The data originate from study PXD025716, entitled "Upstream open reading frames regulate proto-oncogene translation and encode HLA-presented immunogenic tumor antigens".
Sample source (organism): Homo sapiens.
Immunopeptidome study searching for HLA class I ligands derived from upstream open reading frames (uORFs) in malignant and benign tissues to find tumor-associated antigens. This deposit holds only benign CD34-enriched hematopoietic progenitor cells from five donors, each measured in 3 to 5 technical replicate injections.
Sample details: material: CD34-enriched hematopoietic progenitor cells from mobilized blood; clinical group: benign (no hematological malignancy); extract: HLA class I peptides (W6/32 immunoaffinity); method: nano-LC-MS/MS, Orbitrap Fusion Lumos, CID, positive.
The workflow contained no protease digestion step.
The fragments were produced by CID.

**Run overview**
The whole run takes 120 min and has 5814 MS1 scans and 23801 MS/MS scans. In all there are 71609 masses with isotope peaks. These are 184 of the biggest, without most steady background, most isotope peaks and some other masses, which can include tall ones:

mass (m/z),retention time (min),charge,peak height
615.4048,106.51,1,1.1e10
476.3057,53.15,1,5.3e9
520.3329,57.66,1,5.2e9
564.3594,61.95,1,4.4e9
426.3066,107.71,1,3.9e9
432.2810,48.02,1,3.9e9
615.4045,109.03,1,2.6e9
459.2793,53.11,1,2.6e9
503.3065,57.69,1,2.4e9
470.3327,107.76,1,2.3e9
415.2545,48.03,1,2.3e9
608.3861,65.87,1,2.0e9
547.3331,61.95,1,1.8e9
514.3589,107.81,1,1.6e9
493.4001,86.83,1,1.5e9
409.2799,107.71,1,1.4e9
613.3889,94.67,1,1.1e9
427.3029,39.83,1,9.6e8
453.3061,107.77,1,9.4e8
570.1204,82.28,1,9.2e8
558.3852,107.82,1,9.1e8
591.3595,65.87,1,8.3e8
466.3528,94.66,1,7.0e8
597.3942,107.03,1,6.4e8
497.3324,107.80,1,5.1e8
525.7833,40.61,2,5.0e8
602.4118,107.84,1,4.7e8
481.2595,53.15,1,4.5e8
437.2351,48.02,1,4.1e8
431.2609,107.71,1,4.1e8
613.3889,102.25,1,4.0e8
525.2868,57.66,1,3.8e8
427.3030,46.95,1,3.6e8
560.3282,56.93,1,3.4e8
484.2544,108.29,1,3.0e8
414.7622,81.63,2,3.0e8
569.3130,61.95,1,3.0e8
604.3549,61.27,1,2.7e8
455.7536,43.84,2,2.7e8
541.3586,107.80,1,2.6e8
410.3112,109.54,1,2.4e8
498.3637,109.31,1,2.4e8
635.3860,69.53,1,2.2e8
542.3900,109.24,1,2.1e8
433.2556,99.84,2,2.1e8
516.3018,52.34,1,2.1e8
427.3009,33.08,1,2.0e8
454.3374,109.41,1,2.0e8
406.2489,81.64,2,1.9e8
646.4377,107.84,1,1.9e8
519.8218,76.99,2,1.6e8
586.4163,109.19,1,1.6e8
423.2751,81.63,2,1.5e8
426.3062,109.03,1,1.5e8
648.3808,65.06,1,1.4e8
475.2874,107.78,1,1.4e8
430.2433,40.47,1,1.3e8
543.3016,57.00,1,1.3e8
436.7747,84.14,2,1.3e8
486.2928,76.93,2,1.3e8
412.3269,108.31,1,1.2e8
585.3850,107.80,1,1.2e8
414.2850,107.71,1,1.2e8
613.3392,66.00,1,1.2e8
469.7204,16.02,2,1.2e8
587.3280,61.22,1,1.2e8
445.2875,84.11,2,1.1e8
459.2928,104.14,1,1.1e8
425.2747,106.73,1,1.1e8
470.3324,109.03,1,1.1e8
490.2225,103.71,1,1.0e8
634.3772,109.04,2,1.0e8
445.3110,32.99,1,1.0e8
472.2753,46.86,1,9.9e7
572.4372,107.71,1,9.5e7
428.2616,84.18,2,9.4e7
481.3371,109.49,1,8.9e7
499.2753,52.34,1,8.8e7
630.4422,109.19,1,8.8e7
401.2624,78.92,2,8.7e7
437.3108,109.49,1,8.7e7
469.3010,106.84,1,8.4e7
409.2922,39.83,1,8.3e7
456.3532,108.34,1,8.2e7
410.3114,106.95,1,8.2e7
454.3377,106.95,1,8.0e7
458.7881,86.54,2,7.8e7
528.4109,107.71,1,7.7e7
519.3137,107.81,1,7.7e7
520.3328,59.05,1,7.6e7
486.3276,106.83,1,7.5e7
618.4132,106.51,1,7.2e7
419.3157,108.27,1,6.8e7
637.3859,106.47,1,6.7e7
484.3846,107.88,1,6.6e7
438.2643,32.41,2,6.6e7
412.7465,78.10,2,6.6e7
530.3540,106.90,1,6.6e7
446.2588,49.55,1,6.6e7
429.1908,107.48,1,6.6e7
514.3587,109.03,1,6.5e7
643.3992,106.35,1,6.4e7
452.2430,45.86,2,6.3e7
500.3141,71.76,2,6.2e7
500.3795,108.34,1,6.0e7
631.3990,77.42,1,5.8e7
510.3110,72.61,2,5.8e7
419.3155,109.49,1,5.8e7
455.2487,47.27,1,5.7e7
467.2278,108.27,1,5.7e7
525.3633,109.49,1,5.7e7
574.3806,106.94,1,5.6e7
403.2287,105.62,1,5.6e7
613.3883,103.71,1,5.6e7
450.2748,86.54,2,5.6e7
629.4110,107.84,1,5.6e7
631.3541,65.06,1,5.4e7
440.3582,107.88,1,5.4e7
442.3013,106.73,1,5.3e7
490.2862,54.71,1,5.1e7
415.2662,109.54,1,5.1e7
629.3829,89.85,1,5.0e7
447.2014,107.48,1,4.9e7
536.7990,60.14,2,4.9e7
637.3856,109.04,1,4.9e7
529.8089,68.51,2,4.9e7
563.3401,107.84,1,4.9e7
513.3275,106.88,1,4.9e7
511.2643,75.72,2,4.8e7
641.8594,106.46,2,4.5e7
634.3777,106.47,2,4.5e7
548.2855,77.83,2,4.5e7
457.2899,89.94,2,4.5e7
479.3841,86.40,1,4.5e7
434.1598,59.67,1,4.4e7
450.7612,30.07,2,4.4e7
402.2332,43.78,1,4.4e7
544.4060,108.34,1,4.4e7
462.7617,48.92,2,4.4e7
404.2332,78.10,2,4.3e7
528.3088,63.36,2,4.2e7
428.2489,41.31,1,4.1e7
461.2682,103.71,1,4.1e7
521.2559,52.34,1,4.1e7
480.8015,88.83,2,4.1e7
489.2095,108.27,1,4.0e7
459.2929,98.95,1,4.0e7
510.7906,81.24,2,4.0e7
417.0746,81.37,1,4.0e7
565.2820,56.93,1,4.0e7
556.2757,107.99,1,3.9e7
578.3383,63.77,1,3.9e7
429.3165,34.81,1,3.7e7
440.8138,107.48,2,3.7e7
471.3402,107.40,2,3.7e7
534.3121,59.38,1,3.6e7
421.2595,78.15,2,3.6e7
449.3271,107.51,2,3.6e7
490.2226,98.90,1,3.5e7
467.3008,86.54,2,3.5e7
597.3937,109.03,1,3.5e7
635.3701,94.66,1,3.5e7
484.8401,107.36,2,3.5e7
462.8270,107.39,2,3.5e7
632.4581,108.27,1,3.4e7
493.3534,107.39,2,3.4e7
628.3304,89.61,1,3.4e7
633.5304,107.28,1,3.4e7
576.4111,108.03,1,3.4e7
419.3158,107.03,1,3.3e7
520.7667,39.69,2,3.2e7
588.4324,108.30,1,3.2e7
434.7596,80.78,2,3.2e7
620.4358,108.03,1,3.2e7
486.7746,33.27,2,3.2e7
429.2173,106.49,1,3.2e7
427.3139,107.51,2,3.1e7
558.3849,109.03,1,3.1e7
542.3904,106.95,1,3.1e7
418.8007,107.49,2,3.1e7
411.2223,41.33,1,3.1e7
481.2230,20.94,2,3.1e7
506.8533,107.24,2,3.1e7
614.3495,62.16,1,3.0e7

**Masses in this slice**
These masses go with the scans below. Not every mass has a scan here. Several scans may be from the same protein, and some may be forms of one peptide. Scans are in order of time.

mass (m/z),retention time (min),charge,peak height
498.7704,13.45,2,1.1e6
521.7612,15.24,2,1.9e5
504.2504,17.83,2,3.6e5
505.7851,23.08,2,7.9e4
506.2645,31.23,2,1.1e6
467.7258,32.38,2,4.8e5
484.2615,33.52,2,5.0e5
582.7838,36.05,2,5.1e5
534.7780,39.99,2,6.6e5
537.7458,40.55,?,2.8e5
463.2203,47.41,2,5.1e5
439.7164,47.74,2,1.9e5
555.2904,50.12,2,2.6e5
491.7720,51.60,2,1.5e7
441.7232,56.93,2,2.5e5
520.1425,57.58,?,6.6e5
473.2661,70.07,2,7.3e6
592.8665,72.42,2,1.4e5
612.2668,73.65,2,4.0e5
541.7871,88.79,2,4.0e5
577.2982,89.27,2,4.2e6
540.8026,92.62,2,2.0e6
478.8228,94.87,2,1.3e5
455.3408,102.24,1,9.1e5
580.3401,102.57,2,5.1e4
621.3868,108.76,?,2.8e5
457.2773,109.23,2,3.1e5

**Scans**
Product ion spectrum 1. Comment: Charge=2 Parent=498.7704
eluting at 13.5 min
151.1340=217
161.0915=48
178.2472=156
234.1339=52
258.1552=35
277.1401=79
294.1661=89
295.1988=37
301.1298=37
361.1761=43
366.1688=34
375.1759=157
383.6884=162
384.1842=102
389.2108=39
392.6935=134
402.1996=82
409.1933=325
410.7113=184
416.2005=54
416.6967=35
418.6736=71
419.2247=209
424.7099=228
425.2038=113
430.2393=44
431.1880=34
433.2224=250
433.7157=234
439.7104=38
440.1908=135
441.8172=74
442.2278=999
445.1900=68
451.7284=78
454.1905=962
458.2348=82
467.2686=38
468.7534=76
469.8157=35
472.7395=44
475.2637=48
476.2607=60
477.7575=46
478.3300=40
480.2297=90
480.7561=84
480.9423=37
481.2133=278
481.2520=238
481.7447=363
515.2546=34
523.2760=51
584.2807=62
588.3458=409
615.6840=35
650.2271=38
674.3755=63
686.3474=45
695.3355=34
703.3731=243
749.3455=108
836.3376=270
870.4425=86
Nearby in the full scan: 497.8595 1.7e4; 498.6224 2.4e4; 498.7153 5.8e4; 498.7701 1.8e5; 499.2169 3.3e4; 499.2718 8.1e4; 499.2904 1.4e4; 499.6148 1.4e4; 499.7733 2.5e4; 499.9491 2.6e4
Peptide candidates:
1. HRDLSRAAA, probability 0.98
Peak labels:
- 588.35: y6
- 409.19: b3
- 703.37: y7
- 294.17: b2
- 458.23: y5-NH3
- 277.14: b2-NH3
- 475.26: y5
- 161.09: y2
- 686.35: y7-NH3
- 430.24: y8^2+

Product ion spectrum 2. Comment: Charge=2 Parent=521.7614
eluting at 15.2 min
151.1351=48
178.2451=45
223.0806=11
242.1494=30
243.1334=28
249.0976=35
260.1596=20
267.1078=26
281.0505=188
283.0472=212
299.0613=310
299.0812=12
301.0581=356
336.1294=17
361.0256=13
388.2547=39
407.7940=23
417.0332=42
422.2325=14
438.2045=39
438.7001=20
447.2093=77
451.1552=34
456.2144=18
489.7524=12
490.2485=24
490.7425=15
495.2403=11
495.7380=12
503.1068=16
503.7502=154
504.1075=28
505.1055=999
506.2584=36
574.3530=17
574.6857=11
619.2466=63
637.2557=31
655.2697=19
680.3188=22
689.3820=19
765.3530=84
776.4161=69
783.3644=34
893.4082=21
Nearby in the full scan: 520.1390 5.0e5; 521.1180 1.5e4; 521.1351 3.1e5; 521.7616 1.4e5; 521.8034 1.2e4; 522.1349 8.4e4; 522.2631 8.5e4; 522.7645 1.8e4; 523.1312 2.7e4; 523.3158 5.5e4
Peptide candidates:
1. EHSDSVKQL, probability 0.99
Peak labels:
- 765.35: b7-H2O
- 447.21: b8-H2O^2+
- 776.42: y7
- 388.25: y3
- 249.10: b2-H2O
- 451.16: b4-H2O
- 783.36: b7
- 637.26: b6-H2O
- 242.15: y2-H2O
- 243.13: y2-NH3
- 267.11: b2
- 893.41: b8-H2O
- 260.16: y2
- 655.27: b6
- 689.38: y6
- 456.21: b8^2+
- 336.13: b3-H2O
- 574.35: y5

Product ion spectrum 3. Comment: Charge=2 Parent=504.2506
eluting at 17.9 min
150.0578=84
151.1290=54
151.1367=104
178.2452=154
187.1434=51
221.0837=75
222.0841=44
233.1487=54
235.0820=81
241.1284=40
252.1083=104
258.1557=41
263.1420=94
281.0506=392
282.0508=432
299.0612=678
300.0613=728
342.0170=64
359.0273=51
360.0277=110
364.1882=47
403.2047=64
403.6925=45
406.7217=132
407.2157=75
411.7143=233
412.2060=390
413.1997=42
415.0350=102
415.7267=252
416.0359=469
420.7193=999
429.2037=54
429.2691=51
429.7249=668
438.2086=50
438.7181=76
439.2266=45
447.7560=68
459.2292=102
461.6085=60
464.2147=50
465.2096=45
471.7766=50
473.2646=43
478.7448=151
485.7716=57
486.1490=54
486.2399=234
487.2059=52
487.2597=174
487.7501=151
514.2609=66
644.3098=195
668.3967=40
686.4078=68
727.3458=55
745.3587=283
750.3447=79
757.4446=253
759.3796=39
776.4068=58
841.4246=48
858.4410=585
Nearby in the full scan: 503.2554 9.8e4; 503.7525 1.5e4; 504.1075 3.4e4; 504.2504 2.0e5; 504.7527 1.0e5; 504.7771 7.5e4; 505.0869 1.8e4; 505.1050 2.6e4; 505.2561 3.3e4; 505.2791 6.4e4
Peptide candidates:
1. TRSNGQTIM, probability 0.99
Peak labels:
- 420.72: b8-H2O^2+
- 429.72: b8^2+
- 858.44: b8
- 745.36: b7
- 644.31: b6
- 459.23: b4
- 263.14: y2
- 150.06: y1
- 750.34: y7
- 727.35: b7-H2O
- 364.19: y3
- 258.16: b2
- 241.13: b2-NH3
Likely co-fragmented peptide: NHAEKPVTL/2 at m/z 504.78, with y2 233.15, b2 252.11, y4 429.27, y6 686.41, y7 757.44, b7 776.41

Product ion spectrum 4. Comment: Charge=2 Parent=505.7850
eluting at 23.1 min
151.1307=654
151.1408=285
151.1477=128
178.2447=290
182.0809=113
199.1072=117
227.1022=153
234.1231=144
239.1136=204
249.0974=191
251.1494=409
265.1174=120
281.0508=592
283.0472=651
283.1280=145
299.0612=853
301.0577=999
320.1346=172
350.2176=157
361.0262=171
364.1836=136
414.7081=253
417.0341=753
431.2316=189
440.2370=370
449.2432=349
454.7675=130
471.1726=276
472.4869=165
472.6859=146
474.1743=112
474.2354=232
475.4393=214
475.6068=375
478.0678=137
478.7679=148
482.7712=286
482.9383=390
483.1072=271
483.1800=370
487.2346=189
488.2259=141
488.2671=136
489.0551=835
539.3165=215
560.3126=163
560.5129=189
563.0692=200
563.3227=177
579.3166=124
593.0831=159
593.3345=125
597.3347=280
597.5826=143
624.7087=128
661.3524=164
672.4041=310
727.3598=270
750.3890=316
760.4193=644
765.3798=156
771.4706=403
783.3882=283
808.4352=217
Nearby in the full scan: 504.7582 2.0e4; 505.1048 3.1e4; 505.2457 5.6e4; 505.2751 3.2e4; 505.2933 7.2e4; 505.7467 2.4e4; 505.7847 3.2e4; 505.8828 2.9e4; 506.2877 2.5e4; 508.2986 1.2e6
Peptide candidates:
1. IHVDSQKAL, probability 0.90
Peak labels:
- 760.42: y7
- 251.15: b2
- 440.24: b8^2+
- 449.24: y8^2+
- 808.44: b7
- 431.23: b8-H2O^2+
- 661.35: y6
- 350.22: b3

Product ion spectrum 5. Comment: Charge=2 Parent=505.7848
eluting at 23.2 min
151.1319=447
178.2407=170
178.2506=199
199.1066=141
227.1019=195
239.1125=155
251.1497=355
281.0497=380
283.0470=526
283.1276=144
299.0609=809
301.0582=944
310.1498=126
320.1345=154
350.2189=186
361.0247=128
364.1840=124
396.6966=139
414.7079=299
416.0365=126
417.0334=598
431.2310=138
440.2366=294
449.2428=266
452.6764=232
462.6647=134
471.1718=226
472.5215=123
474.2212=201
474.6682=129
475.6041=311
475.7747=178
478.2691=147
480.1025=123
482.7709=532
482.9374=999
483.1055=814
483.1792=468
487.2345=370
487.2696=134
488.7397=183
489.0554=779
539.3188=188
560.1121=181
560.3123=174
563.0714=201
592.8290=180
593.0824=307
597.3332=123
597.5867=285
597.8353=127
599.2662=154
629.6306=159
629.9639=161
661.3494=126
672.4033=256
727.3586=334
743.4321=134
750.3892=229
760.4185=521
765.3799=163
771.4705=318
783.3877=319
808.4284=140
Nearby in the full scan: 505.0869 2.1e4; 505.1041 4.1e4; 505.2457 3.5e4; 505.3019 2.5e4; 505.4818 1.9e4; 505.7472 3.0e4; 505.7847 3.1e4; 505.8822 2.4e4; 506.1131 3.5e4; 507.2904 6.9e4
The same precursor as scan 4 and at about the same time. Shared peaks include scan 4's b2, b3, b7, b8^2+, y6, y7 and y8^2+.
Peptide candidates:
1. IHVDSQKAL, probability 0.90
Peak labels:
- 760.42: y7
- 251.15: b2
- 440.24: b8^2+
- 449.24: y8^2+
- 350.22: b3
- 808.43: b7
- 431.23: b8-H2O^2+
- 661.35: y6

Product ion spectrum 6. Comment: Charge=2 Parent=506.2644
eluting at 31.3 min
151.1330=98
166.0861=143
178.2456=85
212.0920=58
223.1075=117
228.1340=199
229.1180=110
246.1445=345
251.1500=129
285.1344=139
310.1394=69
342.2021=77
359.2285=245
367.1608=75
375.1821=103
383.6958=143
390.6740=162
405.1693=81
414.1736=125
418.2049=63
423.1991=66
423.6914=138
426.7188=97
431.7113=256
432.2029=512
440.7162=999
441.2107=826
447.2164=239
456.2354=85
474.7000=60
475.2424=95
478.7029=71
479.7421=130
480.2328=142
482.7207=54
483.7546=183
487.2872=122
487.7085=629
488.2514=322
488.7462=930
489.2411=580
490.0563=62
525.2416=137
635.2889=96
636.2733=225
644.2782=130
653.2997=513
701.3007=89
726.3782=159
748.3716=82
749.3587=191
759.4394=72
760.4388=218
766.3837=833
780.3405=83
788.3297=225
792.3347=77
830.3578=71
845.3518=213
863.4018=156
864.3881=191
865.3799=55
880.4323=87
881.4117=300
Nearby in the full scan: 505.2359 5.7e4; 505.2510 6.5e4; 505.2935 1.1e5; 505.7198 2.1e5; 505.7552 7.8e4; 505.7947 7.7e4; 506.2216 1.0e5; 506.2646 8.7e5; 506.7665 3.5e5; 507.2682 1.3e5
Peptide candidates:
1. QHSTAQLNL, probability 0.99
Peak labels:
- 440.72: b8^2+
- 766.38: b7
- 653.30: b6
- 432.20: b8-NH3^2+
- 246.14: y2
- 431.71: b8-H2O^2+
- 359.23: y3
- 636.27: b6-NH3
- 228.13: y2-H2O
- 749.36: b7-NH3
- 863.40: b8-NH3
- 383.70: b7^2+
- 525.24: b5
- 487.29: y4
- 229.12: y2-NH3
- 375.18: b7-NH3^2+
- 635.29: b6-H2O
- 880.43: b8
- 748.37: b7-H2O
- 342.20: y3-NH3
Likely co-fragmented peptide: HSFGGGTGSGF/2 at m/z 505.72, with y1 166.09, y2 223.11, y3 310.14, y4 367.16, b7 644.28, b8 701.30, b9 788.33, b10 845.35

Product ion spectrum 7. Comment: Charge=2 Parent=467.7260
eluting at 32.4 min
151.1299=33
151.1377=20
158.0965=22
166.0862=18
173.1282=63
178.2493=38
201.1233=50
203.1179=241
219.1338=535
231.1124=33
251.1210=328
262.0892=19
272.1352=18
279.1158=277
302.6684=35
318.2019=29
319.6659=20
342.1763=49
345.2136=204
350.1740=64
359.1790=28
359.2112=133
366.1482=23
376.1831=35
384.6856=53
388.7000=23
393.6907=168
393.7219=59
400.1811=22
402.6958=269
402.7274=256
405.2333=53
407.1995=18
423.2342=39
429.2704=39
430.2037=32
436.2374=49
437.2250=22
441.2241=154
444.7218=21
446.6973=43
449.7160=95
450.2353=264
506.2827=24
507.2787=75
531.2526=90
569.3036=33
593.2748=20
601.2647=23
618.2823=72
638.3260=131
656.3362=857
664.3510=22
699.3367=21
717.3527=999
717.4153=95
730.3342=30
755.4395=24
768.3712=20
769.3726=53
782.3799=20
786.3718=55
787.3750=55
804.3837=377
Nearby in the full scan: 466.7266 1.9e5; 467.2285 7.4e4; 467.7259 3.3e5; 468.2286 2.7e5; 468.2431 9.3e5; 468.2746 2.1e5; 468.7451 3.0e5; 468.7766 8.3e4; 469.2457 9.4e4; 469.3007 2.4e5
Peptide candidates:
1. FMSQVHSV, probability 0.99
Peak labels:
- 656.34: y6
- 251.12: a2
- 279.12: b2
- 638.33: y6-H2O
- 787.38: y7
- 769.37: y7-H2O
- 342.18: y3
- 423.23: y4-H2O
- 569.30: y5
- 730.33: b6
- 366.15: b3
- 400.18: b7-H2O^2+
- 593.27: b5
- 319.67: y6-H2O^2+
Likely co-fragmented peptide: DRSATSVSL/2 at m/z 468.24, with y2 219.13, b2 272.14, y3 318.20, y4 405.23, b4 430.20, y5 506.28, b5 531.25, b6 618.28, y7 664.35, b7 717.35, b8 804.38

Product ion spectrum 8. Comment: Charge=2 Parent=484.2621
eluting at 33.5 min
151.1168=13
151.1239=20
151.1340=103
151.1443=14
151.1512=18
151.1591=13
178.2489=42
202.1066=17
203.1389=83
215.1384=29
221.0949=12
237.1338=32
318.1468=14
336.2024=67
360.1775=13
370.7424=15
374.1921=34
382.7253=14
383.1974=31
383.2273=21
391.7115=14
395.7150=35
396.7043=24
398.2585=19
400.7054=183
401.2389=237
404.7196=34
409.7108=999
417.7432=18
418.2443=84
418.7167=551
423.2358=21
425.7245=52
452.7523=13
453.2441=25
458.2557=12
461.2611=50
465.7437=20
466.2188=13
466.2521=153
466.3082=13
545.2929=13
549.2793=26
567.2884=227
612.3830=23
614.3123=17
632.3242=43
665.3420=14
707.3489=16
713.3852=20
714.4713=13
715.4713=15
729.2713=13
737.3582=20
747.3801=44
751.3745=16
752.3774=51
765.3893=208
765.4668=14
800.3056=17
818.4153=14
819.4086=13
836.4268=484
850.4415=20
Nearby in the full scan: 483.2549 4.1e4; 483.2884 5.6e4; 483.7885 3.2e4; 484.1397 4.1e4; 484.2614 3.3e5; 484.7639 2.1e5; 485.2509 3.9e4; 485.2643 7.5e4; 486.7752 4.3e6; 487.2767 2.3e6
Peptide candidates:
1. VHVSGSPTAL, probability 0.99
Peak labels:
- 409.71: b9-H2O^2+
- 418.72: b9^2+
- 836.43: b9
- 401.24: y4
- 567.29: b6
- 765.39: b8
- 203.14: y2
- 336.20: b3
- 425.72: y9-H2O^2+
- 747.38: b8-H2O
- 632.32: y7
- 374.19: b8-H2O^2+
- 237.13: b2
- 383.20: b8^2+
- 549.28: b6-H2O
- 383.23: y4-H2O
- 423.24: b4
- 850.44: y9-H2O
- 713.39: y8-H2O
- 614.31: y7-H2O
- 818.42: b9-H2O
- 545.29: y6

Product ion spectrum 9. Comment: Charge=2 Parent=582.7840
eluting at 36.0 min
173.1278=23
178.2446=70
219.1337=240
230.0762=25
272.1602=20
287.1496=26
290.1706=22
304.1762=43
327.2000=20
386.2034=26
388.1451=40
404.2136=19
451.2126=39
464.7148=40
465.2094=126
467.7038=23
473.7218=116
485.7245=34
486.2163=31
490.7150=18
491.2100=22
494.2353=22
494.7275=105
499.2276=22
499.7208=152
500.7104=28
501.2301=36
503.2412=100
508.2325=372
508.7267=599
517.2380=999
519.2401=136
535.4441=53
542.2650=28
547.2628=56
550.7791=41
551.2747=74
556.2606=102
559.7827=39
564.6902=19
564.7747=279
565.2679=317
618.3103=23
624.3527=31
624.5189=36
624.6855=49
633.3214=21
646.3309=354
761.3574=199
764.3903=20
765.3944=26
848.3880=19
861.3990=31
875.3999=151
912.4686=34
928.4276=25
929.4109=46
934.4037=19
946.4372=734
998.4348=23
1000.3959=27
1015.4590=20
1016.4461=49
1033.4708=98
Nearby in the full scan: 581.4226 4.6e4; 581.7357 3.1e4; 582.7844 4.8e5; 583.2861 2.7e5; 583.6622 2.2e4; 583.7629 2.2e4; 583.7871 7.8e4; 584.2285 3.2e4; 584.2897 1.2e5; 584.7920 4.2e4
Peptide candidates:
1. FRQDVDNASL, probability 0.99
Peak labels:
- 517.24: b9^2+
- 946.44: b8
- 508.73: b9-NH3^2+
- 508.23: b9-H2O^2+
- 646.33: b5
- 219.13: y2
- 761.36: b6
- 875.40: b7
- 519.24: y5
- 465.21: b8-NH3^2+
- 473.72: b8^2+
- 1033.47: b9
- 547.26: b4
- 1016.45: b9-NH3
- 929.41: b8-NH3
- 304.18: b2
- 388.15: internal DNAS
- 464.71: b8-H2O^2+
- 501.23: y5-H2O
- 861.40: y8
- 386.20: y4-H2O
- 287.15: b2-NH3
- 928.43: b8-H2O
- 230.08: internal DN
- 618.31: y6
- 290.17: y3
- 1015.46: b9-H2O
- 272.16: y3-H2O
- 404.21: y4

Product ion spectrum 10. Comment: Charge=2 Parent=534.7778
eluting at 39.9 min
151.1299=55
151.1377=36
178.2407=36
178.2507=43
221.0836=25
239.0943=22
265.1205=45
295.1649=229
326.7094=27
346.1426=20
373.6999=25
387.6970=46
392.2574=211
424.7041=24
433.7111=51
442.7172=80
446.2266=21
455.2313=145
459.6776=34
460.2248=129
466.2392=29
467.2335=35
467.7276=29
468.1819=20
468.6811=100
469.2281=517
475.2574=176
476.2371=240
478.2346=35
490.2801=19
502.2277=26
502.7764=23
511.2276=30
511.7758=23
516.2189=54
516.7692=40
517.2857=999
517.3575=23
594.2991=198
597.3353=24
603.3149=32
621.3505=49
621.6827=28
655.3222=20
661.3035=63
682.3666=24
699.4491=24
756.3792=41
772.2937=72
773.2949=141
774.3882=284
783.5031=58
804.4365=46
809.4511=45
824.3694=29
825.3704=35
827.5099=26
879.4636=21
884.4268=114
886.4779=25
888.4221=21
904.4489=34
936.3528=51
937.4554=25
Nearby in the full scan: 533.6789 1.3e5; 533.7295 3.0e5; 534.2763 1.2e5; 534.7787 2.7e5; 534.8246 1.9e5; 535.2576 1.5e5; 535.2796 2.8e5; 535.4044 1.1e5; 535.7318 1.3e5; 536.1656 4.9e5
Peptide candidates:
1. ALSDHHIYL, probability 0.80
Peak labels:
- 469.23: b8^2+
- 774.39: b7
- 295.16: y2
- 460.22: b8-H2O^2+
- 884.43: y7
- 442.72: y7^2+
- 661.30: b6
- 433.71: y7-H2O^2+
- 387.70: b7^2+
- 756.38: b7-H2O
- 937.46: b8
- 682.37: y5
Likely co-fragmented peptide: SHLQQPLM(+15.99)V/2 at m/z 534.78, with y2 265.12, b4 466.24, y4 475.26, b5 594.30, y5 603.31, b7 804.44

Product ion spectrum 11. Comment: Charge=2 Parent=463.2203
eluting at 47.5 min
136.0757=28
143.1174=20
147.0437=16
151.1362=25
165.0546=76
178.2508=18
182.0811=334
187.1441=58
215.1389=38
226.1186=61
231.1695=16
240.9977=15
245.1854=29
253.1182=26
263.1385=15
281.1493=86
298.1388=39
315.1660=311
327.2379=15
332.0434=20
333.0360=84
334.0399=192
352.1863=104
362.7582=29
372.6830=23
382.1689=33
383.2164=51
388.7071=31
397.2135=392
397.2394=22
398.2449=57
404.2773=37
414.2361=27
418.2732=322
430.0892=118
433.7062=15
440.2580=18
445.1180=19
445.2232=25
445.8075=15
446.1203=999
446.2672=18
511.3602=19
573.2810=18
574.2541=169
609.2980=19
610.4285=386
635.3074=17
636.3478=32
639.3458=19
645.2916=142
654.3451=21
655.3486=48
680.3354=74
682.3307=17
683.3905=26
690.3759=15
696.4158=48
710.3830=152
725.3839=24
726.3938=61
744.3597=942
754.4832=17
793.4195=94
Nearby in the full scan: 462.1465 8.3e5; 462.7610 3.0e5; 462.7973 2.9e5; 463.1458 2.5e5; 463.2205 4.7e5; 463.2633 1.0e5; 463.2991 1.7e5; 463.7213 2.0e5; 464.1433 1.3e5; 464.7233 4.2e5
Peptide candidates:
1. TPM(+15.99)EVAVY, probability 0.90
Peak labels:
- 744.36: b7
- 182.08: y1
- 574.25: b5
- 645.29: b6
- 352.19: y3
- 281.15: y2
- 136.08: imm Y
- 263.14: y2-H2O

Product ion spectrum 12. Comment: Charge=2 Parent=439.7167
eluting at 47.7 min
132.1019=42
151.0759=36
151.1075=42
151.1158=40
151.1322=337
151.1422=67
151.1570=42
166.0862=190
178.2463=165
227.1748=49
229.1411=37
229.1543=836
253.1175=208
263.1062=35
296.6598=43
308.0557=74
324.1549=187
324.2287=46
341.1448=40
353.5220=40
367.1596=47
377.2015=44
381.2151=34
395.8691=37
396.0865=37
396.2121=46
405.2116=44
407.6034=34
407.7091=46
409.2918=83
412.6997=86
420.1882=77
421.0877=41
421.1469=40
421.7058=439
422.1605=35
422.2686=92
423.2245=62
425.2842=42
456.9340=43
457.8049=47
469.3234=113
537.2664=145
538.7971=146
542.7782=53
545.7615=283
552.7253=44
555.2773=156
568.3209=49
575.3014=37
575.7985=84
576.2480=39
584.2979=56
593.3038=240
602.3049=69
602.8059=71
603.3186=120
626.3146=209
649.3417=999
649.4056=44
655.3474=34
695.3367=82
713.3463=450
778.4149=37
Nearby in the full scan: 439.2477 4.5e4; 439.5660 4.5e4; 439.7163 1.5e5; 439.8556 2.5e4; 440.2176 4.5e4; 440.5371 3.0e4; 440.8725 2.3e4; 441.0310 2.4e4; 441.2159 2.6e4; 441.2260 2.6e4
Peptide candidates:
1. EPASAVASF, probability 0.95
Peak labels:
- 713.35: b8
- 626.31: b7
- 253.12: y2
- 166.09: y1
- 324.15: y3
- 555.28: b6
- 537.27: b6-H2O
- 695.34: b8-H2O
- 423.22: y4
- 367.16: b4-H2O
- 405.21: y4-H2O

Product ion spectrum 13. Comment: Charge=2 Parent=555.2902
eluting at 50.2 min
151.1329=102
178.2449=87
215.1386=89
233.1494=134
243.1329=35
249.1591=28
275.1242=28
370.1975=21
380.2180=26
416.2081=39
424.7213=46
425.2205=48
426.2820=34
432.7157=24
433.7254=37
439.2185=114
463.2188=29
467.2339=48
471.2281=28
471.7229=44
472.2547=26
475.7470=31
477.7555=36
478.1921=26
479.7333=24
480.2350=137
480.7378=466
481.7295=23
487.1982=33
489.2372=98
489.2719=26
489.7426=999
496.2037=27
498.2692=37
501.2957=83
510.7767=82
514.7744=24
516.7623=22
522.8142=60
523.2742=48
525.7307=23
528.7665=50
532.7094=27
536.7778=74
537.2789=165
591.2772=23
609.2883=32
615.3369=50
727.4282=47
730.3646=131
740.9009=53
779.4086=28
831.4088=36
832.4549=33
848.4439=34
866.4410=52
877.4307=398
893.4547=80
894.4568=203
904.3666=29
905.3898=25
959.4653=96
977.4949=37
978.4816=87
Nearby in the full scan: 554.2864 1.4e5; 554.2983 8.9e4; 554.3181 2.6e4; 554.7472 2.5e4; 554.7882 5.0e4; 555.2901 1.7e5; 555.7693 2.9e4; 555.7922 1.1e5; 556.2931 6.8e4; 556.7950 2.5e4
Peptide candidates:
1. HHLINDFTI, probability 0.99
Peak labels:
- 489.74: b8^2+
- 480.74: b8-H2O^2+
- 877.43: b7
- 233.15: y2
- 730.36: b6
- 439.22: b7^2+
- 215.14: y2-H2O
- 978.48: b8
- 501.30: b4
- 615.34: b5
- 477.76: y8-H2O^2+
- 609.29: y5
- 275.12: b2
- 380.22: y3
- 478.19: internal NDFT
- 591.28: y5-H2O
- 370.20: b3-H2O

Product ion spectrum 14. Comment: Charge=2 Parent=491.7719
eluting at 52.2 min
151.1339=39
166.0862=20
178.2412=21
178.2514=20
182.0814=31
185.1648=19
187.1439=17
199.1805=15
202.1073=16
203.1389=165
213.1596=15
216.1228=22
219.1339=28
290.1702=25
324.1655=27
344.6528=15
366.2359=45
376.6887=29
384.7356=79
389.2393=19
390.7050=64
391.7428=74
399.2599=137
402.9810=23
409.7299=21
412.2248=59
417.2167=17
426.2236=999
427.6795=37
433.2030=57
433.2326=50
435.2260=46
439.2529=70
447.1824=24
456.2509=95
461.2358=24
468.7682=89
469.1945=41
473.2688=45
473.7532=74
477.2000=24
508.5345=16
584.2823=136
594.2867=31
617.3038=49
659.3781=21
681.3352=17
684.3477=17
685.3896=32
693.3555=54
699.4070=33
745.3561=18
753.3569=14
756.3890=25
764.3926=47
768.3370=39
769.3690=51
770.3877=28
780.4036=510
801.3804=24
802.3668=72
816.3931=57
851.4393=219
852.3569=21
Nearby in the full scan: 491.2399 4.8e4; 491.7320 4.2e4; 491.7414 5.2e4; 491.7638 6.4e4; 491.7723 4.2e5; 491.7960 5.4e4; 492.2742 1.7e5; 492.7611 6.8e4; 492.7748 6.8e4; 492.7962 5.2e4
Peptide candidates:
1. SHVPYPVAL, probability 0.99
Peak labels:
- 426.22: b8^2+
- 780.40: b7
- 851.44: b8
- 203.14: y2
- 399.26: y4
- 584.28: b5
- 390.71: b7^2+
- 324.17: b3
- 659.38: y6
- 417.22: b8-H2O^2+
- 681.34: b6
- 202.11: b4-H2O^2+

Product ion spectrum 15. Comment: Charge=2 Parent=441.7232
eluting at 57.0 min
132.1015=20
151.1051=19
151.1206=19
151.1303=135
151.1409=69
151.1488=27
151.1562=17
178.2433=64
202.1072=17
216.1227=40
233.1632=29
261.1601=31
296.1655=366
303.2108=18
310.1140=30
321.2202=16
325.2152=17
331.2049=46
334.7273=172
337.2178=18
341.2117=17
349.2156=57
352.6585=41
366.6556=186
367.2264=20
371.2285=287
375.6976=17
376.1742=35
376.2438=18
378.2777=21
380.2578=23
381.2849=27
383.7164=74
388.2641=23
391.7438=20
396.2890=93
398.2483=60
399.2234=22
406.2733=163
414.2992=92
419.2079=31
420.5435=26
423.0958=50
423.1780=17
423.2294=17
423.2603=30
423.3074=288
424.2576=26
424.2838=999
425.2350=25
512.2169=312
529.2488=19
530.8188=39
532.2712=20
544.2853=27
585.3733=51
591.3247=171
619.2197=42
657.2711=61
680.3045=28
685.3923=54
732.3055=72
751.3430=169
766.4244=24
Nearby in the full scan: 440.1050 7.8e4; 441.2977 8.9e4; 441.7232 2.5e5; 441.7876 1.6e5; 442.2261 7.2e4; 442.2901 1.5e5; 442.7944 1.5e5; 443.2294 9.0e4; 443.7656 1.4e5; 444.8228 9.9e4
Peptide candidates:
1. APDPMPAAL, probability 0.80
Peak labels:
- 512.22: b5
- 371.23: y4
- 751.34: b8
- 680.30: b7
- 132.10: y1

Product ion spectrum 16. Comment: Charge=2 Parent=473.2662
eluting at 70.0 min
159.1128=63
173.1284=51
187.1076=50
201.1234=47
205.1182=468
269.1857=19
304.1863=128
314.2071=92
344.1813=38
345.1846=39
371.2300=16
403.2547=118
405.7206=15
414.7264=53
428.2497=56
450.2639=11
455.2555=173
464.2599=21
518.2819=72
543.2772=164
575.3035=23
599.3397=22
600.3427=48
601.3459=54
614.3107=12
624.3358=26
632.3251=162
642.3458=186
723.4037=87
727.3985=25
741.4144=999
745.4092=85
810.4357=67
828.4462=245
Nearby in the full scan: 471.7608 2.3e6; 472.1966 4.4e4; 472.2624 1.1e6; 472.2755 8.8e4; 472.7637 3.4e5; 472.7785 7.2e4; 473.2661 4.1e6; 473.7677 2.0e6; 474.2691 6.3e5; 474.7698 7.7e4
Peptide candidates:
1. SLLGGDVVSV, probability 0.99
Peak labels:
- 741.41: b8
- 205.12: y2
- 828.45: b9
- 642.35: b7
- 543.28: b6
- 632.33: y7
- 304.19: y3
- 403.25: y4
- 314.21: b3
- 723.40: b8-H2O
- 745.41: y8
- 518.28: y5
- 810.44: b9-H2O
- 428.25: b5
- 173.13: a2
- 187.11: y2-H2O
- 201.12: b2
- 624.34: b7-H2O
- 727.40: y8-H2O
- 575.30: y6
- 464.26: precursor-H2O^2+
- 371.23: b4
- 614.31: y7-H2O

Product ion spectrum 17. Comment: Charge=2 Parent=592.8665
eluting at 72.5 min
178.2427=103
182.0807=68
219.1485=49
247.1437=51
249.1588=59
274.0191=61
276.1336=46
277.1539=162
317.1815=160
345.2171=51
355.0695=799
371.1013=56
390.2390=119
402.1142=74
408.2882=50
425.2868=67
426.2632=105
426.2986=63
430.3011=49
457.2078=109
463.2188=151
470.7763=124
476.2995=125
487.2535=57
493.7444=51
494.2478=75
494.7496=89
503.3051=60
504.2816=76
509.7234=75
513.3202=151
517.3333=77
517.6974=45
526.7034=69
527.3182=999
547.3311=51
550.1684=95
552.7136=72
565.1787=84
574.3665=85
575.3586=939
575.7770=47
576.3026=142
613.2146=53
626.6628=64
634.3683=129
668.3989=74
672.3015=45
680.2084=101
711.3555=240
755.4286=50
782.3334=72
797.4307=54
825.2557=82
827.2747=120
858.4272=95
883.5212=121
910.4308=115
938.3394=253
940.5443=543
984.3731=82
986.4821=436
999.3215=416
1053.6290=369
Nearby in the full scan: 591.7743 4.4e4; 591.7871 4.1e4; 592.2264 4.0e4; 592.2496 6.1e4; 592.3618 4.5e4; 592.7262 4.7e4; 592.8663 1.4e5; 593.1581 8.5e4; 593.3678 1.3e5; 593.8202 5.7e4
Peptide candidates:
1. ALQELLSKGLI, probability 0.99
Peak labels:
- 527.32: b10^2+
- 940.54: b9
- 1053.63: b10
- 470.78: b9^2+
- 883.52: b8
- 517.33: y5
- 668.40: b6
- 755.43: b7
- 430.30: y4

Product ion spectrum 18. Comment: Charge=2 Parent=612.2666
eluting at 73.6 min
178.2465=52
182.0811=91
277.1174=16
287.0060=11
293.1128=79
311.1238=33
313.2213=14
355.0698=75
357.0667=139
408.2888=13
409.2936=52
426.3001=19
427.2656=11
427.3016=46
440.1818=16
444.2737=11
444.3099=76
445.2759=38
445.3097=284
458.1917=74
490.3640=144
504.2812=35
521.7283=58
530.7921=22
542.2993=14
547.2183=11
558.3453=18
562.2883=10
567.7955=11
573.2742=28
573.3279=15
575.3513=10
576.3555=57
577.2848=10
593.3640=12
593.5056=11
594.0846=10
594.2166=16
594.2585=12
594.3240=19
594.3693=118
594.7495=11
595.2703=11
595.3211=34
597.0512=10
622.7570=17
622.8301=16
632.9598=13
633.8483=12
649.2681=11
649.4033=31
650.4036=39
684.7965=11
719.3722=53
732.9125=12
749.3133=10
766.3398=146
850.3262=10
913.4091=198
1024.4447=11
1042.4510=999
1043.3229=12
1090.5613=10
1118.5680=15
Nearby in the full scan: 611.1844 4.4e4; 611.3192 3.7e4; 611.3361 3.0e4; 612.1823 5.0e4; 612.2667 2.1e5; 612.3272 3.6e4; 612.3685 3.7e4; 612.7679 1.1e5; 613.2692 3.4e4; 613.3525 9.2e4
Peptide candidates:
1. LPYNDYFEY, probability 0.99
Peak labels:
- 1042.45: b8
- 913.41: b7
- 766.34: b6
- 182.08: y1
- 293.11: y2-H2O
- 458.19: y3
- 311.12: y2
- 440.18: y3-H2O
- 277.12: internal FE
- 1024.44: b8-H2O
- 749.31: b6-NH3
- 850.33: y6

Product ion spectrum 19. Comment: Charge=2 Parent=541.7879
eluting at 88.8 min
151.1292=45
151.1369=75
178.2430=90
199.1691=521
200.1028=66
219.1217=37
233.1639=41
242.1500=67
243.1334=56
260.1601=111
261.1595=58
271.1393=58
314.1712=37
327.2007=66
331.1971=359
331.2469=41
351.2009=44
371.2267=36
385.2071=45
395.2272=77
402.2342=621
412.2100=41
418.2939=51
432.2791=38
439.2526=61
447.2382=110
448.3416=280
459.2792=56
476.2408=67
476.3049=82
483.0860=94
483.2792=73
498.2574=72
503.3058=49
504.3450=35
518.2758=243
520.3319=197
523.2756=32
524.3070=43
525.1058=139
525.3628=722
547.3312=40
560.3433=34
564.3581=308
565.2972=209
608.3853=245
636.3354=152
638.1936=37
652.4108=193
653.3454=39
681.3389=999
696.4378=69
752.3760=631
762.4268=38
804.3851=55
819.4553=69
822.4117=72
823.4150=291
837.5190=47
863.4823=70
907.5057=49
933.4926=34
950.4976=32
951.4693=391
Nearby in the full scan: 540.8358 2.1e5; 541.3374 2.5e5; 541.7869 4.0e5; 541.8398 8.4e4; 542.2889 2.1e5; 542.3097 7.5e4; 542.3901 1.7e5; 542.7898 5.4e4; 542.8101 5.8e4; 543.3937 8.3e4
Peptide candidates:
1. FLWAYAAQL, probability 0.99
Peak labels:
- 681.34: b5
- 752.38: b6
- 402.23: y4
- 951.47: b8
- 331.20: y3
- 823.42: b7
- 518.28: b4
- 565.30: y5
- 636.34: y6
- 260.16: y2
- 447.24: b3
- 822.41: y7
- 242.15: y2-H2O
- 200.10: internal AQ
- 261.16: b2
- 271.14: internal AAQ
- 243.13: y2-NH3
- 385.21: y4-NH3
- 233.16: a2
- 653.35: a5
- 314.17: y3-NH3

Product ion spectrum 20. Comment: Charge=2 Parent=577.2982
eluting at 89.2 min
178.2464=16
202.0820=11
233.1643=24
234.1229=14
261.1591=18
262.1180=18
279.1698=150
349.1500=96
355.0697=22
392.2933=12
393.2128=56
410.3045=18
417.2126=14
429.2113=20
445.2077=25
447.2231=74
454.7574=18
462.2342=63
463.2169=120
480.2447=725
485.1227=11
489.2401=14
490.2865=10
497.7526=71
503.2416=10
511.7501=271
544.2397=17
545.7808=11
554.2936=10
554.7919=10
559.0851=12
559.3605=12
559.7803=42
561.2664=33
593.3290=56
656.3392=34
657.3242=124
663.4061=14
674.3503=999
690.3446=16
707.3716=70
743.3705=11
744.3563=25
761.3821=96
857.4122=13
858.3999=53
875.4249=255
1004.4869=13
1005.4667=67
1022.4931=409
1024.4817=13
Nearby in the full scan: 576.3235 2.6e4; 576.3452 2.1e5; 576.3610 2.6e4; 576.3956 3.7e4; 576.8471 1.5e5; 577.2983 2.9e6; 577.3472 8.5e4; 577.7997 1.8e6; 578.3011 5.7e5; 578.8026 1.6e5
Peptide candidates:
1. FLGENISNFL, probability 0.99
Peak labels:
- 674.35: b6
- 480.24: y4
- 1022.49: b9
- 875.42: b8
- 279.17: y2
- 657.32: b6-NH3
- 463.22: y4-NH3
- 761.38: b7
- 349.15: internal SNF
- 447.22: b4
- 707.37: y6
- 1005.47: b9-NH3
- 462.23: y4-H2O
- 393.21: y3
- 593.33: y5
- 858.40: b8-NH3
- 656.34: b6-H2O
- 561.27: b5
- 744.36: b7-NH3
- 233.16: a2
- 429.21: b4-H2O
- 261.16: b2
- 262.12: internal NF
- 544.24: b5-NH3
- 690.34: y6-NH3
- 234.12: internal NF-CO
- 1004.49: b9-H2O
- 857.41: b8-H2O
- 202.08: internal SN
- 743.37: b7-H2O

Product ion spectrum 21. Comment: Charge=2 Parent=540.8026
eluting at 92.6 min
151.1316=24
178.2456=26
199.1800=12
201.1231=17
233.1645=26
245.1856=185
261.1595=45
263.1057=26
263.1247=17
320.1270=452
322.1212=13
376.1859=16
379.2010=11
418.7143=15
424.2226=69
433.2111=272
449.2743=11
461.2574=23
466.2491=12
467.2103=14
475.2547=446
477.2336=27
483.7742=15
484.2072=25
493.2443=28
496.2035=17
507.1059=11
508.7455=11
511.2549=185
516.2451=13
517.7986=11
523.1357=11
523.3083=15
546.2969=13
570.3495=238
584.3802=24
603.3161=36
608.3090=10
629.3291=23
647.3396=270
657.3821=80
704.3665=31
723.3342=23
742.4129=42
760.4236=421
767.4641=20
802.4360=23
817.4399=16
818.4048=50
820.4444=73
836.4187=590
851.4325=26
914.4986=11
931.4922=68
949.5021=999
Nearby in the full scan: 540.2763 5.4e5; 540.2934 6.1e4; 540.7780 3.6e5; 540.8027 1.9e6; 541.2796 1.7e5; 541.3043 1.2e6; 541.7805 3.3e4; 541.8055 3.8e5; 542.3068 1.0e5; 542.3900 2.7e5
Peptide candidates:
1. FLYSPVLLE, probability 0.90
2. LFEADFILL, probability 0.05
Peak labels (best match):
- 570.35: y5
- 511.25: b4
- 657.38: y6
- 424.22: b3
- 261.16: b2
- 493.24: b4-H2O
- 233.16: a2
- 608.31: b5
Likely co-fragmented peptide: DIFTGLIGPM(+15.99)/2 at m/z 540.28, with y2 263.11, y3 320.13, b3 376.19, y4 433.21, b4 477.23, y5 546.30, y6 603.32, b6 647.34, y7 704.37, b7 760.42, b8 817.44, y8 851.43, b9 914.50

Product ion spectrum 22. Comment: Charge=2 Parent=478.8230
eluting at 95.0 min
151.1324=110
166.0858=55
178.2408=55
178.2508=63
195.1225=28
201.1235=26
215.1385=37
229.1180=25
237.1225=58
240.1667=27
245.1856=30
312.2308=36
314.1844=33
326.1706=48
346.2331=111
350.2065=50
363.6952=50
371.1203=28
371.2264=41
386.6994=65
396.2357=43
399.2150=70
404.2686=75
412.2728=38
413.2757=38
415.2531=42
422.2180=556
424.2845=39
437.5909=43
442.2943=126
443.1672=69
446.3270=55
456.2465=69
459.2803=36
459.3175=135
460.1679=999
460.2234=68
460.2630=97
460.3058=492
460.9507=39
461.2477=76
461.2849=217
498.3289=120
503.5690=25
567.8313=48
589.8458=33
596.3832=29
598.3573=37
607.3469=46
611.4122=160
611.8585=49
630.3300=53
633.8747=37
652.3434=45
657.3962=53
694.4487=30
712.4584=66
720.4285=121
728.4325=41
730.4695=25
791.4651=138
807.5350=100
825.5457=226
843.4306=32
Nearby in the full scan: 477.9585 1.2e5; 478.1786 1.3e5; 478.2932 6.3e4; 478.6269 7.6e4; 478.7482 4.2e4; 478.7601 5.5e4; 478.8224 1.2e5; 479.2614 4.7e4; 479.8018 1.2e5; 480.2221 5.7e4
Peptide candidates:
1. LSAIILTLL, probability 0.25
2. ILLGTITLI, probability 0.20
3. TLAVILTLL, probability 0.20
4. LLSAILTLL, probability 0.15
Peak labels (best match):
- 825.55: b8
- 611.41: b6
- 459.32: y4
- 498.33: b5
- 346.23: y3
- 807.54: b8-H2O
- 712.46: b7
- 694.45: b7-H2O
- 245.19: y2
- 201.12: b2

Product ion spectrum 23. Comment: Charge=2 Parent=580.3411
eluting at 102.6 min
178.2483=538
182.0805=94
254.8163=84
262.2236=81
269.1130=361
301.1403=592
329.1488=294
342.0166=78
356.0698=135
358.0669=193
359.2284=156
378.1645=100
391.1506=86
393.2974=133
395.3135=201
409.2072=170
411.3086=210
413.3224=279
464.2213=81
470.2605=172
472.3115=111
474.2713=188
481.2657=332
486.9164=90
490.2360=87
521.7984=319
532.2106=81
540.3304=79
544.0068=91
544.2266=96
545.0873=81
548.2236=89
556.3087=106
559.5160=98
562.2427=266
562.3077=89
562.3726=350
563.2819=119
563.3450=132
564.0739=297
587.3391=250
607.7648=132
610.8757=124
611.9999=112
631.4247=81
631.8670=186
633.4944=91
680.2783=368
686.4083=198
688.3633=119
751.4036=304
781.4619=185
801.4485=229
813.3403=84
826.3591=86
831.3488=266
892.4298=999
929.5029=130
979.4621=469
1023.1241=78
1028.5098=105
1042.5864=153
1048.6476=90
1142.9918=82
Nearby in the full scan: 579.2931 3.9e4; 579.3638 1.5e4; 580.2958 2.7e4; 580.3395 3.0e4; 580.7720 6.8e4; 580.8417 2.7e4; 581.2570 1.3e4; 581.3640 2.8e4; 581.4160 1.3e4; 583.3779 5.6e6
Peptide candidates:
1. FLNVVDIAGLV, probability 0.90
Peak labels:
- 587.34: y6
- 801.45: b7
- 686.41: y7
- 474.27: b4
- 359.23: y4
- 1042.59: b10
- 929.50: b9
- 688.36: b6
- 472.31: y5
- 556.31: b5-NH3

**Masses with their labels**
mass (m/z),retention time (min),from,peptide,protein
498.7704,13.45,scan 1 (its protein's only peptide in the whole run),HRDLSRAAA,INPPL1 (rests on one peptide)
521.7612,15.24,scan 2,EHSDSVKQL,CCHCR1
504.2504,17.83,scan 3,TRSNGQTIM,ARHGEF6
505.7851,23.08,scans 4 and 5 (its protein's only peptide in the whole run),IHVDSQKAL,RPAP3 (rests on one peptide)
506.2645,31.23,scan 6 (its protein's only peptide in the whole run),QHSTAQLNL,ZBTB1 (rests on one peptide)
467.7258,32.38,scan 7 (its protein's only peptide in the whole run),FMSQVHSV,TBC1D10C (rests on one peptide)
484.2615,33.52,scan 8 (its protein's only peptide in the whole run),VHVSGSPTAL,QRICH1 (rests on one peptide)
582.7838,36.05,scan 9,FRQDVDNASL,VIM
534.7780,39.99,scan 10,ALSDHHIYL (uncertain),"ALDOA, if the peptide is right"
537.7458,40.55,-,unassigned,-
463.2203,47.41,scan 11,TPM(+15.99)EVAVY,TSC22D3
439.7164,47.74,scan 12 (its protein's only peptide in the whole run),EPASAVASF,PGAP3 (rests on one peptide)
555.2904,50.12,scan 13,HHLINDFTI,CTBP2
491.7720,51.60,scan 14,SHVPYPVAL,MYB
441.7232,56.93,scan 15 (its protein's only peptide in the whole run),APDPMPAAL (uncertain),"RAVER2, if the peptide is right (rests on one peptide)"
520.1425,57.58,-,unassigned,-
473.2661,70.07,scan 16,SLLGGDVVSV,TSC22D3
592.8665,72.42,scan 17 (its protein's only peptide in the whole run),ALQELLSKGLI,RPS25 (rests on one peptide)
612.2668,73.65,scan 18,LPYNDYFEY,HDAC1 (or a close relative)
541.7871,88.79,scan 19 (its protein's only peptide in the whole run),FLWAYAAQL,UBR7 (rests on one peptide)
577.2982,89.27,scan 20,FLGENISNFL,APOL1
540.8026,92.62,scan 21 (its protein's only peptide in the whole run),FLYSPVLLE,MROH5 (rests on one peptide)
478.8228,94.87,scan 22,LSAIILTLL (only a guess),-
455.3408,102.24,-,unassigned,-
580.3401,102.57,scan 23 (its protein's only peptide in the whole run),FLNVVDIAGLV,OLA1 (rests on one peptide)
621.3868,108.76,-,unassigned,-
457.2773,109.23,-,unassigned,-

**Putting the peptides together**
- Scans 11 and 16: 2 peptides of TSC22 domain family protein 3 (TSC22D3, Q99576). These scans cover residues 8-15 and 27-36 of its 134 residues.